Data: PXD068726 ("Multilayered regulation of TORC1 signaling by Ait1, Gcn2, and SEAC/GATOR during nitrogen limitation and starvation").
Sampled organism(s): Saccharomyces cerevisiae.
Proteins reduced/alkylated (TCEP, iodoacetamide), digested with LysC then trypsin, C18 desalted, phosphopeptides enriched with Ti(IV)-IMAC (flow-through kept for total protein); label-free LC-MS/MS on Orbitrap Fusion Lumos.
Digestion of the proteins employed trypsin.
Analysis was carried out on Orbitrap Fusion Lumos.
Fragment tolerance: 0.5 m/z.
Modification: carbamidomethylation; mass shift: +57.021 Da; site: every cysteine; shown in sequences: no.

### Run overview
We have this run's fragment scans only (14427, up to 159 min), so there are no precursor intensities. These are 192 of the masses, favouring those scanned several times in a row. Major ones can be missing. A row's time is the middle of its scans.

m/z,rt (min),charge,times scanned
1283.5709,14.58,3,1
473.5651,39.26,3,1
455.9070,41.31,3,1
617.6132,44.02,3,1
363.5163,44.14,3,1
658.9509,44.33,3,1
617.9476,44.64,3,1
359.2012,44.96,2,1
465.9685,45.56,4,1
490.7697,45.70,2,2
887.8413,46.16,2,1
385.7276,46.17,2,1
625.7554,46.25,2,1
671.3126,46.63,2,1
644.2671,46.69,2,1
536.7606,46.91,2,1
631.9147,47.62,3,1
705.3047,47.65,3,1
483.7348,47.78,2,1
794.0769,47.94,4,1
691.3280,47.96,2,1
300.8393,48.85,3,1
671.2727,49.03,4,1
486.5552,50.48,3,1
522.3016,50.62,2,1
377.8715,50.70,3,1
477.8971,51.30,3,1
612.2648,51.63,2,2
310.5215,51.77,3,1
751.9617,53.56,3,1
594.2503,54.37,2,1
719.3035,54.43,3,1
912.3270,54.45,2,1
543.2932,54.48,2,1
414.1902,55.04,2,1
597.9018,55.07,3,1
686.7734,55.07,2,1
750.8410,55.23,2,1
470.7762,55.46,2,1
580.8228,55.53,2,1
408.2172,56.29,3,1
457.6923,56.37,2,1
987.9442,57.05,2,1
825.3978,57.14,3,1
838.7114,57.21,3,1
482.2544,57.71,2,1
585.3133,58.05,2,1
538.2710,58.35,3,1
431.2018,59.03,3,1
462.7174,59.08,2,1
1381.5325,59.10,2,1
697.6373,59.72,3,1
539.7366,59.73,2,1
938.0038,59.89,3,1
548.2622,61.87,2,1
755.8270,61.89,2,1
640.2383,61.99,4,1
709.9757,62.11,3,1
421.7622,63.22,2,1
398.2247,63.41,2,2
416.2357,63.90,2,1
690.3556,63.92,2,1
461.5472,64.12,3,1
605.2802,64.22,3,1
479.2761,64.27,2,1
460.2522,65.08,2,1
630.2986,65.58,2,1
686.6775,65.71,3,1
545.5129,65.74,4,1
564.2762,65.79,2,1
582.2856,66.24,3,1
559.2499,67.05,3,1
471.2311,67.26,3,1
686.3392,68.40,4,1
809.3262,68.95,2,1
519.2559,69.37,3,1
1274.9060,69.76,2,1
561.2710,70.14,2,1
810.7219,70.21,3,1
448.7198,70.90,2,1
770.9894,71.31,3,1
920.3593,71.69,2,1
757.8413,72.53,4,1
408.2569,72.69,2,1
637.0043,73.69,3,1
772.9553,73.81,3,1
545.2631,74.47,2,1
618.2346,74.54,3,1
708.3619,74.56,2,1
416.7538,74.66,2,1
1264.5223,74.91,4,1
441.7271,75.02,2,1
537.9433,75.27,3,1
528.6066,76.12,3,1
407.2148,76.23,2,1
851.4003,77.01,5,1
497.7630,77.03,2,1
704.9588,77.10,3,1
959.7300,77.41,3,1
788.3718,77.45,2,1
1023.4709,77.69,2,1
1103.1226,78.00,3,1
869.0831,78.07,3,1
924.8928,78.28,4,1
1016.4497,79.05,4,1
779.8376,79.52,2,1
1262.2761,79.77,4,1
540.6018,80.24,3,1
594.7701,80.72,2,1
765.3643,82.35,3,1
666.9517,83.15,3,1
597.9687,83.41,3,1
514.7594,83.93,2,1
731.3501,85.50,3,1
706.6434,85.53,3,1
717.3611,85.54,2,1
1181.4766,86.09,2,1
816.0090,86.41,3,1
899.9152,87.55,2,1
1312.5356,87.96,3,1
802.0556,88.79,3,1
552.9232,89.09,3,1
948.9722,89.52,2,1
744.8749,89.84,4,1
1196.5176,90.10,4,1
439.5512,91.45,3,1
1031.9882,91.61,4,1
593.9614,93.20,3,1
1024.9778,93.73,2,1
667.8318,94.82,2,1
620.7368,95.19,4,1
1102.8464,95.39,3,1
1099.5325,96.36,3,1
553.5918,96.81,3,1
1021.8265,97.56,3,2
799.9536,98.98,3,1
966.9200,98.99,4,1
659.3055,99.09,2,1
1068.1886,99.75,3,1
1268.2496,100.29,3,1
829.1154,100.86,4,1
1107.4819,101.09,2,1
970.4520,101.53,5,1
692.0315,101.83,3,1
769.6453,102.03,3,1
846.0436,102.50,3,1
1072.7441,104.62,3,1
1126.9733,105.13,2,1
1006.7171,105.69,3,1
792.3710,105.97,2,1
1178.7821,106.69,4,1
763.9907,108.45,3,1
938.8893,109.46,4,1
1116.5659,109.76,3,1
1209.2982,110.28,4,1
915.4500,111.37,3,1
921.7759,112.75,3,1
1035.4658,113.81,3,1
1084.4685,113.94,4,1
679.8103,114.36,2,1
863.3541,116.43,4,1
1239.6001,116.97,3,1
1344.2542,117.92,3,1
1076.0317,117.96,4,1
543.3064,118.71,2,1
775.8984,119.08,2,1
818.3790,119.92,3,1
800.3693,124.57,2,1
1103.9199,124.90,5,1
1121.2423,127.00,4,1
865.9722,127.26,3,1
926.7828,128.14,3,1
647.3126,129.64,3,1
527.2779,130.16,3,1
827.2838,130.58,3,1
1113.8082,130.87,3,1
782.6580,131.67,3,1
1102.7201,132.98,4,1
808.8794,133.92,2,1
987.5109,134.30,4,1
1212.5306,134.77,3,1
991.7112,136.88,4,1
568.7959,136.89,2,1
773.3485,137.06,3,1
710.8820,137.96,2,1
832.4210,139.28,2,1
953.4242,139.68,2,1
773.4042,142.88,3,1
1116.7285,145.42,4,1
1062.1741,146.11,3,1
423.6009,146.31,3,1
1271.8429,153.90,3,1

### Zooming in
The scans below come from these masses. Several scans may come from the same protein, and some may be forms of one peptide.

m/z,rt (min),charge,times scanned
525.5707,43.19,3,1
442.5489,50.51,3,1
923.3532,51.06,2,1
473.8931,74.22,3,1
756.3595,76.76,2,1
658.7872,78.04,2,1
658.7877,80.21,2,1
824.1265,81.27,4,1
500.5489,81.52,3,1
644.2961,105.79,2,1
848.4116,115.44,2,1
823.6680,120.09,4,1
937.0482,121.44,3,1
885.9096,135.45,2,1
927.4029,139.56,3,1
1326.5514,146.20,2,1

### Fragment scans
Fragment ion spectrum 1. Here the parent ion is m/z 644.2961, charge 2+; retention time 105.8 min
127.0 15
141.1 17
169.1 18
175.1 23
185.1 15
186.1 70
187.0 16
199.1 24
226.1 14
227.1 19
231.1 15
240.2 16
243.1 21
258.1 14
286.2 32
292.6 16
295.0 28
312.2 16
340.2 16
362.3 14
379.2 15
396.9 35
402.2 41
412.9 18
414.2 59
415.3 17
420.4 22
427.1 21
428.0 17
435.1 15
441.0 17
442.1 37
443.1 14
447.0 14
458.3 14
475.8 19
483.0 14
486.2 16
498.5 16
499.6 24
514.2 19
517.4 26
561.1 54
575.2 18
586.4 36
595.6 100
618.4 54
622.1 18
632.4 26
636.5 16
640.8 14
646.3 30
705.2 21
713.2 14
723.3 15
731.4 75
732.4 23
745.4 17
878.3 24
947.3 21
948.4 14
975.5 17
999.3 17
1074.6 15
Interpreted peaks: y1 (175.1), y3 (402.2), y4 (517.4), y5 (618.4), y6 (731.4), b2 (243.1), b2-NH3 (226.1), b3-H3PO4 (312.2), precursor-H3PO4(2+) (595.6), y6+i (732.4)
Assignment: QNS[Phospho]FLTDNLR
Probability: 98%
Source protein: Dual specificity protein kinase KNS1 (KNS1, P32350)

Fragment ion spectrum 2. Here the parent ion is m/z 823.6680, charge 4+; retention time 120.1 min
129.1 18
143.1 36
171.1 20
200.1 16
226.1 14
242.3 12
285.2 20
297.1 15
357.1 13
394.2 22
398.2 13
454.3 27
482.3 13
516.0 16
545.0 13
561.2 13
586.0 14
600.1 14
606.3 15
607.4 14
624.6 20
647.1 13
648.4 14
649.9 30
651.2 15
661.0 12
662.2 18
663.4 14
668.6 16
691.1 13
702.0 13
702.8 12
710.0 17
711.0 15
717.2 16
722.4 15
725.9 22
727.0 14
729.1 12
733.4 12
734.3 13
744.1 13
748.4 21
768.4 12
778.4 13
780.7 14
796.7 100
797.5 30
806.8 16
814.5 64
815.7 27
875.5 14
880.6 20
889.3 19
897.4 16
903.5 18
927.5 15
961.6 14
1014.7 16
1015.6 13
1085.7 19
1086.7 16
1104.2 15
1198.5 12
Interpreted peaks: y7 (814.5), y8 (927.5), y9 (1014.7), y10 (1085.7), y15(2+) (796.7), b2 (171.1), b3 (285.2), b4 (398.2), b9(2+) (454.3), b20(2+) (1104.2), y1-H2O (129.1), y18-H3PO4(2+) (961.6), b5-NH3 (482.3), a2 (143.1), y7+i (815.7), y9+i (1015.6), y10+i (1086.7)
Assignment: AVNLTIAHSTS[Phospho]PFS[Phospho]NPPAQIASLPQSNLKK
Probability: 25%
Next best: AVNLTIAHS[Phospho]TS[Phospho]PFSNPPAQIASLPQSNLKK - 25%; AVNLTIAHST[Phospho]S[Phospho]PFSNPPAQIASLPQSNLKK - 20%; AVNLT[Phospho]IAHSTS[Phospho]PFSNPPAQIASLPQSNLKK - 10%
These differ only in where the modification sits.
Source protein: Dual specificity protein kinase KNS1 (KNS1, P32350), if the peptide is right

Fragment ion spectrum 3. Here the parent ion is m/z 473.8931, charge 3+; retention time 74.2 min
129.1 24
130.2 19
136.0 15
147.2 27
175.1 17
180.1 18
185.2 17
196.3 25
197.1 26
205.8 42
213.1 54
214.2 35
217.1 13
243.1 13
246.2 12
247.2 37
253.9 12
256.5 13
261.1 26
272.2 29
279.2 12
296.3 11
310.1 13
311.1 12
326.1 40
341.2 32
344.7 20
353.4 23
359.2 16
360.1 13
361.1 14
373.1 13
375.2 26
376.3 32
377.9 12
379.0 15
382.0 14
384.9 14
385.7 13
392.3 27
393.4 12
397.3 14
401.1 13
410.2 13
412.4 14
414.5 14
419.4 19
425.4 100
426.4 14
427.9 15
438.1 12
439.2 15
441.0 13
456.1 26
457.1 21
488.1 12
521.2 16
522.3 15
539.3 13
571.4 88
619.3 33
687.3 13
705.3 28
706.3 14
Interpreted peaks: y1 (147.2), y2 (246.2), y5 (571.4), y7(2+) (392.3), b2 (272.2), b3 (439.2), b7(2+) (425.4), b5-H2O (619.3), b7-H3PO4(2+) (376.3), b3-H3PO4 or y3-H2O (341.2)
Assignment: DRS[Phospho]PTPDPDIVK
Probability: 90%
Next best: DRSPT[Phospho]PDPDIVK - 10%
These differ only in where the modification sits.
Source protein: Protein BRE4 (BRE4, Q07660)

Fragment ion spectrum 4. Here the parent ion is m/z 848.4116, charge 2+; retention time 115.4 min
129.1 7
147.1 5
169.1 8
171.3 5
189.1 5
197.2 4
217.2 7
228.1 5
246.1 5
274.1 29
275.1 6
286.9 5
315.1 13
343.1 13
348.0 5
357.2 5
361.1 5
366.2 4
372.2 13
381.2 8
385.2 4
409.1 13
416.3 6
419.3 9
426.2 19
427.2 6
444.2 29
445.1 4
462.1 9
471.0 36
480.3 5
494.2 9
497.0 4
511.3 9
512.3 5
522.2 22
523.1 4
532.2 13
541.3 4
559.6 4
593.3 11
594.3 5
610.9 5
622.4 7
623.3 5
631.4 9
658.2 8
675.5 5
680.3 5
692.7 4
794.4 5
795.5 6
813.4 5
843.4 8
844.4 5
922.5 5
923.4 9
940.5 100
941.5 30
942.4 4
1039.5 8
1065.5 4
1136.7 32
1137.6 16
Interpreted peaks: y1 (147.1), y3 (348.0), y4 (419.3), y6 (631.4), y8 (843.4), y9 (940.5), y9(2+) (471.0), y10 (1039.5), y11 (1136.7), b2 (315.1), b3 (372.2), b10 (1065.5), y1-H2O (129.1), y9-NH3 (923.4), y10-H2O(2+) (511.3), b2-H3PO4 (217.2), b3-H3PO4 (274.1), b4-H3PO4 (361.1), b5-H3PO4 (462.1), b7-H3PO4 (658.2), y5 or a5 (532.2), y8+i (844.4), y9+i (941.5), y11+i (1137.6)
Assignment: S[Phospho]FGSTPVPPDVIASNK
Probability: 95%
Source protein: GTPase-activating protein SAC7 (SAC7, P17121)

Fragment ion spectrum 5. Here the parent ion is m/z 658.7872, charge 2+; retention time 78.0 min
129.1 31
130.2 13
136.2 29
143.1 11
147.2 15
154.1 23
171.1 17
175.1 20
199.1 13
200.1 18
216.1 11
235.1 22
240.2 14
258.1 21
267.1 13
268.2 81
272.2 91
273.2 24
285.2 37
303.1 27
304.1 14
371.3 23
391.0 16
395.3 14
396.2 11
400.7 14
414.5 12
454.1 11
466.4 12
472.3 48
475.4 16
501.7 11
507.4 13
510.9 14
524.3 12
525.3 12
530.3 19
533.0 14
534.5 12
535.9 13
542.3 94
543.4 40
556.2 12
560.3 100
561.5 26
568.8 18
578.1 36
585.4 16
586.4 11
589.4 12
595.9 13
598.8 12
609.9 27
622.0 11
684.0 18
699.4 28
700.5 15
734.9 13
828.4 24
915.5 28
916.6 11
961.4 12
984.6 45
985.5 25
Interpreted peaks: y1 (175.1), y2 (272.2), y3 (371.3), y4 (472.3), y5 (585.4), y6 (699.4), y7 (828.4), y8 (915.5), b2 (235.1), y9-H3PO4 (984.6), b4-H3PO4 (391.0), precursor-H3PO4(2+) (609.9), y6+i (700.5), y8+i (916.6), y9-H3PO4+i (985.5)
Assignment: SM[Oxidation]S[Phospho]SENITVPR
Probability: 85%
Next best: S[Phospho]M[Oxidation]SSENITVPR - 10%
These differ only in where the modification sits.
Source protein: GTPase-activating protein SAC7 (SAC7, P17121)

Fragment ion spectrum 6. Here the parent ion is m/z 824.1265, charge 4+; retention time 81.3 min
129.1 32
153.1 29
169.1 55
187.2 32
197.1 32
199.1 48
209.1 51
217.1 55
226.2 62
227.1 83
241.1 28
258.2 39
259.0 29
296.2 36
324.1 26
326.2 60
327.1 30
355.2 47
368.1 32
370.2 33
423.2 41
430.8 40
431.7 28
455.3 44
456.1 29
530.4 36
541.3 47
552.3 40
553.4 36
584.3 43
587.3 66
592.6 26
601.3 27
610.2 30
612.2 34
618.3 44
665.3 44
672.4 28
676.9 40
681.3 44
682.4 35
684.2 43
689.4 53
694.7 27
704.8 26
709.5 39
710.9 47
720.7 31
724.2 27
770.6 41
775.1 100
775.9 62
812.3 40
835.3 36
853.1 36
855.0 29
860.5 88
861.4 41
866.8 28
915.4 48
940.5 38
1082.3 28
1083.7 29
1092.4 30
Interpreted peaks: y6 (689.4), y8 (915.4), b2 (258.2), b5 (587.3), b6 (684.2), b7 (812.3), b8 (940.5), b14(2+) (835.3), b2-NH3 (241.1)
Assignment: KEEEAPQQQQSEQQPEQGEAVPEPVEEES
Probability: 90%
Source protein: Coatomer subunit beta' (SEC27, P41811)

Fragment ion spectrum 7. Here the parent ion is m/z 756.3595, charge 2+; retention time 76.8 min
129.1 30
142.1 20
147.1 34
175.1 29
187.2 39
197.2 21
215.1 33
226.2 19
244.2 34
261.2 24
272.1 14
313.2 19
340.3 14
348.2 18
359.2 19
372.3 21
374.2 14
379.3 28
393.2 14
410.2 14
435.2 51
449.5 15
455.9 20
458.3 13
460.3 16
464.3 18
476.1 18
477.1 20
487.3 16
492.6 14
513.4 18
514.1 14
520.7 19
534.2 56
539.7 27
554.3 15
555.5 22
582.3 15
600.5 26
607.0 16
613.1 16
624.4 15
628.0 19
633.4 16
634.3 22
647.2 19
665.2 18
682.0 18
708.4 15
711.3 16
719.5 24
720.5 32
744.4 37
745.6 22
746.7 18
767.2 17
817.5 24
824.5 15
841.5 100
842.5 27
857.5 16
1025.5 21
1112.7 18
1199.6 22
Interpreted peaks: y1 (147.1), y2 (261.2), y3 (348.2), y4 (435.2), y5 (534.2), y6 (647.2), y7 (744.4), y8 (841.5), b2 (215.1), y1-H2O (129.1), y8-NH3 (824.5), y9-H3PO4(2+) (455.9), y10-H3PO4 (1025.5), y10-H3PO4(2+) (513.4), y12-H3PO4 (1199.6), y12-H3PO4(2+) (600.5), b2-H2O (197.2), a2 (187.2), a5 (476.1), y7+i (745.6), y8+i (842.5)
Assignment: ITSSDS[Phospho]PPIVSSNK
Probability: 90%
Next best: ITSS[Phospho]DSPPIVSSNK - 5%
These differ only in where the modification sits.
Source protein: GTPase-activating protein SAC7 (SAC7, P17121)

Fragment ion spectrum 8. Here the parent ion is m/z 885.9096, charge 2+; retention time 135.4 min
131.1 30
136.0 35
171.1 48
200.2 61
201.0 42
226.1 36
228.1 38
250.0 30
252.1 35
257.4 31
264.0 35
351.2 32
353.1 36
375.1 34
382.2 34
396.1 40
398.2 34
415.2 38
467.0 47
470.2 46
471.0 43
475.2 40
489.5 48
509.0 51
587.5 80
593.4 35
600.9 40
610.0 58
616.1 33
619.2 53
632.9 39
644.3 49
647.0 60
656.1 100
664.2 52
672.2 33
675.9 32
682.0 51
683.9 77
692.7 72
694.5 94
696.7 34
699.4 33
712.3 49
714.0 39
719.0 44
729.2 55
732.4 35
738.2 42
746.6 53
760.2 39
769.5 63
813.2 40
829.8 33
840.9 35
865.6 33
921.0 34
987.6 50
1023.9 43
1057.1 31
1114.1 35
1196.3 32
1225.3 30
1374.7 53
Interpreted peaks: y6 (656.1), y7 (769.5), y9 (987.6), b4 (470.2), b2-H2O (264.0), b3-H2O (351.2)
Assignment: S[Phospho]NSTSNLFALSSTFSK
Probability: 80%
Source protein: Protein AFR1 (AFR1, P33304), if the peptide is right

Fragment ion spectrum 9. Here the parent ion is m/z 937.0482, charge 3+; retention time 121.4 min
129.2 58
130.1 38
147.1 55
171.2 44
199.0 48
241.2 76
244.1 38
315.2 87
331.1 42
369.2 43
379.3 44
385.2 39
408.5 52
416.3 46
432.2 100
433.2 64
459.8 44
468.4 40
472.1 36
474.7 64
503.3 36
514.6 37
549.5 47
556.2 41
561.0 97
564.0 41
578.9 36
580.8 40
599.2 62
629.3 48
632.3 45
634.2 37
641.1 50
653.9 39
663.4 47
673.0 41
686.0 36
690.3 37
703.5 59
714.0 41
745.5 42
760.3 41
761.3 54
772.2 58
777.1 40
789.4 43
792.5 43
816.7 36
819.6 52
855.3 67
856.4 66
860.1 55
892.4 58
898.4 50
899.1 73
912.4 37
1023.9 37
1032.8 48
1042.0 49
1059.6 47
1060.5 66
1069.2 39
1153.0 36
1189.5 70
Interpreted peaks: nothing assigned
Assignment: unknown

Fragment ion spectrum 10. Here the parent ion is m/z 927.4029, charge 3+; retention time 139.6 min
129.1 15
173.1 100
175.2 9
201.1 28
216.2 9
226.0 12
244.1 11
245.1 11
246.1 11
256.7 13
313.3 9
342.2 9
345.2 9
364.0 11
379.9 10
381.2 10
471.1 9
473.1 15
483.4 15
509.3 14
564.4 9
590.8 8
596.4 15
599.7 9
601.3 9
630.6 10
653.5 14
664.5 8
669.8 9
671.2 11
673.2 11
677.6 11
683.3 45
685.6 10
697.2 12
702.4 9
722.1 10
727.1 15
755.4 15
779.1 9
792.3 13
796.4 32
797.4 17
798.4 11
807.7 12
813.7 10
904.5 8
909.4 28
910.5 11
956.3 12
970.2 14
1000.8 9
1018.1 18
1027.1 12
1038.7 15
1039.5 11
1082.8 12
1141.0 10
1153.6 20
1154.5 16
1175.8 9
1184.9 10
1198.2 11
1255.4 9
Interpreted peaks: y4 (509.3), y5 (596.4), y6 (683.3), y6(2+) (342.2), y7 (796.4), y8 (909.4), y9 (1038.7), y10 (1153.6), y13(2+) (755.4), y19(2+) (1141.0), b2 (201.1), y3-NH3 (345.2), y18-H3PO4(2+) (1027.1), a2 (173.1), y7+i (797.4), y8+i (910.5), y9+i (1039.5), y10+i (1154.5)
Assignment: SLNGEEDDES[Phospho]DQDLDEILSSFSKK
Probability: 98%
Source protein: Kelch repeat-containing protein 3 (KEL3, Q08979)

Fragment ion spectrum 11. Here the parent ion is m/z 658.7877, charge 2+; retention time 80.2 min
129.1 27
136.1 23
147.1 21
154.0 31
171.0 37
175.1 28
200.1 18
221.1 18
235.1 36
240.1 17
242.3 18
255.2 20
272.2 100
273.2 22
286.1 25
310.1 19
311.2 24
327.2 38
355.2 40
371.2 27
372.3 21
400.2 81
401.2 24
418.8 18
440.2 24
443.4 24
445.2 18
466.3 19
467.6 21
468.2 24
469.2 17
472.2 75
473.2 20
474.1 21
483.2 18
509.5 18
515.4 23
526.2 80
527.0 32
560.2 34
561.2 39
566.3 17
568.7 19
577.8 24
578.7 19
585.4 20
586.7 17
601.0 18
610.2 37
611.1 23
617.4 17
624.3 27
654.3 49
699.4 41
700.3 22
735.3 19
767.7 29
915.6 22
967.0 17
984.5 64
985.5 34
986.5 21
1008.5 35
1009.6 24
Same precursor as scan 5, but 2 min later. Shared peaks include that scan's b2, y1, y2, y3, y4, y5, y6 and y8.
Interpreted peaks: y1 (175.1), y2 (272.2), y3 (371.2), y4 (472.2), y5 (585.4), y6 (699.4), y8 (915.6), b2 (235.1), y9-H3PO4 (984.5), precursor-H3PO4(2+) (610.2), y4+i (473.2), y6+i (700.3), y9-H3PO4+i (985.5)
Assignment: SM[Oxidation]S[Phospho]SENITVPR
Probability: 90%
Next best: SM[Oxidation]SS[Phospho]ENITVPR - 5%
These differ only in where the modification sits.
Source protein: GTPase-activating protein SAC7 (SAC7, P17121)

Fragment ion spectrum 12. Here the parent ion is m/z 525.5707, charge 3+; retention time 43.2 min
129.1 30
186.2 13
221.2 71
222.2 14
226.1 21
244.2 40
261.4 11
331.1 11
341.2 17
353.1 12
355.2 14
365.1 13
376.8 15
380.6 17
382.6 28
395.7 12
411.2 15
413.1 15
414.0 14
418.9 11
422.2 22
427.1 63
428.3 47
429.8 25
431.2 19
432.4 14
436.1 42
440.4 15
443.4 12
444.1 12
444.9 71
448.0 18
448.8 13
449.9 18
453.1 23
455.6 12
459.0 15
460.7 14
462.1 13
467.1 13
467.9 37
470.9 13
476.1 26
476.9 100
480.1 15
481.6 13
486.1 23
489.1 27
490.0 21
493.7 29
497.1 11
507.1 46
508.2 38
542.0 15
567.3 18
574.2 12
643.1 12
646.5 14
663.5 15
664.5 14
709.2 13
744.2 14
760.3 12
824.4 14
Interpreted peaks: y2 (261.4), y4 (462.1), y7 (760.3), y7(2+) (380.6), y10(2+) (542.0), b6 (744.2), y1-H2O (129.1), a2 (221.2)
Assignment: TFDEHNAPNSNSNK
Probability: 65%
Source protein: Protein phosphatase PP2A regulatory subunit B (CDC55, Q00362), if the peptide is right

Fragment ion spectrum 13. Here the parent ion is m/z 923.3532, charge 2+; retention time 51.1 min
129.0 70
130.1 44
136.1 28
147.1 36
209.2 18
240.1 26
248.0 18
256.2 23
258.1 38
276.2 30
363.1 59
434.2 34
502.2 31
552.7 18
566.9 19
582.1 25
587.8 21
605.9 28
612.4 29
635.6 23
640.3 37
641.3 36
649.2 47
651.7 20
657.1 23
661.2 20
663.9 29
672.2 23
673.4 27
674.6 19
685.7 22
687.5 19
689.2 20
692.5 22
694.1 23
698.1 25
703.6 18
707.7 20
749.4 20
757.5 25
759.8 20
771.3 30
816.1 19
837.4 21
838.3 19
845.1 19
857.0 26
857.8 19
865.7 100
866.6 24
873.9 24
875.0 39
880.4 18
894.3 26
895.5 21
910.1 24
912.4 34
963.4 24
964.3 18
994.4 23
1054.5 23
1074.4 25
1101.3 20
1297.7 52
Interpreted peaks: y1 (147.1), y3 (363.1), y4 (434.2), y8 (894.3), y11(2+) (663.9), b5 (657.1), b10 (1297.7), b10(2+) (649.2), y1-H2O (129.0), y6-NH3 (661.2), y9-H3PO4 (963.4), b2-H2O (258.1), b4-H2O (502.2), b5-NH3 (640.3), a2 (248.0), a6 (757.5), y2 or b2 (276.2), y9-H3PO4+i (964.3)
Assignment: QFEDHQS[Phospho]SEEDASEK
Probability: 85%
Next best: QFEDHQSS[Phospho]EEDASEK - 10%
These differ only in where the modification sits.
Source protein: Nucleoporin NUP159 (NUP159, P40477)

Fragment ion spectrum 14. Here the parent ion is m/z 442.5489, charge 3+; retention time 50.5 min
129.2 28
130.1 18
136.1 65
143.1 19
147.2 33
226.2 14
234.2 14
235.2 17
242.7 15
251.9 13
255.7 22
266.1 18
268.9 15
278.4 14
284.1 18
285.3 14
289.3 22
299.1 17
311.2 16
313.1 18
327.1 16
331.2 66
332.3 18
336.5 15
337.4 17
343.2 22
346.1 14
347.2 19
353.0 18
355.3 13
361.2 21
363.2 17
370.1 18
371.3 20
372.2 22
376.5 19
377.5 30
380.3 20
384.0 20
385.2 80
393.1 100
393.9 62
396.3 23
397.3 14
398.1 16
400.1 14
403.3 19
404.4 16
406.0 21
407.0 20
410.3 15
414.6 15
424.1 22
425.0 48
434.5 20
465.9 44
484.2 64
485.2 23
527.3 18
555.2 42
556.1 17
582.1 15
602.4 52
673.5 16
Interpreted peaks: y1 (147.2), y2 (234.2), y3 (331.2), y6 (602.4), y7 (673.5), y7(2+) (337.4), b6(2+) (327.1), b2-H3PO4 (226.2), b4-H3PO4 (370.1), b5-H3PO4 (484.2), b6-H3PO4(2+) (278.4), b9-H3PO4(2+) (393.1), a1 or y1-H2O (129.2), precursor-H3PO4(3+) (410.3), b5-H3PO4+i (485.2)
Assignment: RS[Phospho]GSNAAASLPSK
Probability: 55%
Next best: RSGS[Phospho]NAAASLPSK - 40%
These differ only in where the modification sits.
Source protein: DNA-directed RNA polymerase III subunit RPC3 (RPC82, P32349)

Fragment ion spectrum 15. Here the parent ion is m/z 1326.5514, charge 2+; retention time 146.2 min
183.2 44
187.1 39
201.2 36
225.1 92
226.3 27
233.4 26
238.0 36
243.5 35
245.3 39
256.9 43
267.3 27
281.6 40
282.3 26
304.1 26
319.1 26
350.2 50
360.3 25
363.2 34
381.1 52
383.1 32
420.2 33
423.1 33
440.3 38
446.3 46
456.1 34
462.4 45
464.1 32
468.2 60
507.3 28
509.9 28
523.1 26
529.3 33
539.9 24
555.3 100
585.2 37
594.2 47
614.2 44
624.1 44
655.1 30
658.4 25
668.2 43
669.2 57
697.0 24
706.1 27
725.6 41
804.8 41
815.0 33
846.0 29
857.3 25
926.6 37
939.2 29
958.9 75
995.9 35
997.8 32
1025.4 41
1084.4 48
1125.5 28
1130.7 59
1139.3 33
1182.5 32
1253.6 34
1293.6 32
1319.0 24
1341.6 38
Against scan 10, this peptide measures about 128.10 Da lighter. Shifted by that mass: that scan's y4 to 381.1 (y3 here), y5 to 468.2 (y4 here), y6 to 555.3 (y5 here), y7 to 668.2 (y6 here), y10 to 1025.4 (y9 here).
Interpreted peaks: y3 (381.1), y4 (468.2), y5 (555.3), y6 (668.2), y9 (1025.4), y11 (1253.6), y15(2+) (857.3), b2-H3PO4 (183.2), b10-NH3 (1139.3)
Assignment: S[Phospho]LNGEEDDESDQDLDEILSSFSK
Probability: 60%
Next best: SLNGEEDDES[Phospho]DQDLDEILSSFSK - 25%
These differ only in where the modification sits.
Source protein: Kelch repeat-containing protein 3 (KEL3, Q08979)

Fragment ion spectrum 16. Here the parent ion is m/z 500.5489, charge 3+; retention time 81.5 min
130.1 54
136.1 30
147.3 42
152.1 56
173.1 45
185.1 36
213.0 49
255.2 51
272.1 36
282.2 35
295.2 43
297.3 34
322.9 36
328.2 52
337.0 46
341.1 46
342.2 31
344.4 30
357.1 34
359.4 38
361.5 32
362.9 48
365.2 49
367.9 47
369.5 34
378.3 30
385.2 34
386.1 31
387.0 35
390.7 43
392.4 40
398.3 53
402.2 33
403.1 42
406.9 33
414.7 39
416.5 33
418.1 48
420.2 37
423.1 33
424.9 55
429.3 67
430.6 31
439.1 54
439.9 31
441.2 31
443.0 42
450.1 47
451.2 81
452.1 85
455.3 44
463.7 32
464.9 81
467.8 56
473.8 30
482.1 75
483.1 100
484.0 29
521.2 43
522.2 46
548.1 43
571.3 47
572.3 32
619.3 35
Relative to scan 3, this peptide measures about 79.97 Da heavier. The peaks in common include that scan's b2, b3, y1 and y7(2+).
Interpreted peaks: y1 (147.3), y3 (359.4), y7(2+) (392.4), b2 (272.1), b3 (439.1), y5 or b9(2+) (571.3)
Assignment: DRS[Phospho]PT[Phospho]PDPDIVK
Probability: 99%
Source protein: Protein BRE4 (BRE4, Q07660)

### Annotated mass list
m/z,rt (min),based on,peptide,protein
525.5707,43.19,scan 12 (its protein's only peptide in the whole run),TFDEHNAPNSNSNK (uncertain),"CDC55, if the peptide is right (rests on one peptide)"
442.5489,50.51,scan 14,RS[Phospho]GSNAAASLPSK (site uncertain),RPC82
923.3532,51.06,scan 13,QFEDHQS[Phospho]SEEDASEK (site uncertain),NUP159
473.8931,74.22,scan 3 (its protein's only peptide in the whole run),DRS[Phospho]PTPDPDIVK (site uncertain),BRE4 (rests on one peptide)
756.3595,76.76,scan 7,ITSSDS[Phospho]PPIVSSNK (site uncertain),SAC7
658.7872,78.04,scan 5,SM[Oxidation]S[Phospho]SENITVPR (site uncertain),SAC7
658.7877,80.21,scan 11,SM[Oxidation]S[Phospho]SENITVPR (site uncertain),SAC7
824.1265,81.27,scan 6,KEEEAPQQQQSEQQPEQGEAVPEPVEEES,SEC27
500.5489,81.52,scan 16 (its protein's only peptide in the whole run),DRS[Phospho]PT[Phospho]PDPDIVK,BRE4 (rests on one peptide)
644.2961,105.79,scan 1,QNS[Phospho]FLTDNLR,KNS1
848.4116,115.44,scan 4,S[Phospho]FGSTPVPPDVIASNK,SAC7
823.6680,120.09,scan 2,AVNLTIAHSTS[Phospho]PFS[Phospho]NPPAQIASLPQSNLKK (only a guess),"KNS1, if the peptide is right"
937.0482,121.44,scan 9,unlabelled,-
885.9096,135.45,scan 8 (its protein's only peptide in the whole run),S[Phospho]NSTSNLFALSSTFSK (uncertain),"AFR1, if the peptide is right (rests on one peptide)"
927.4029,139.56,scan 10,SLNGEEDDES[Phospho]DQDLDEILSSFSKK,KEL3
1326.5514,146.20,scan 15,S[Phospho]LNGEEDDESDQDLDEILSSFSK (site uncertain),KEL3

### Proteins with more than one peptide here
- Scans 4, 5, 7 and 11: 3 peptides of GTPase-activating protein SAC7 (SAC7, P17121). These scans cover residues 35-45, 430-443 and 491-506 of its 654 residues.
- Scans 10 and 15: 2 peptides of Kelch repeat-containing protein 3 (KEL3, Q08979). These scans cover residues 38-61 of its 651 residues.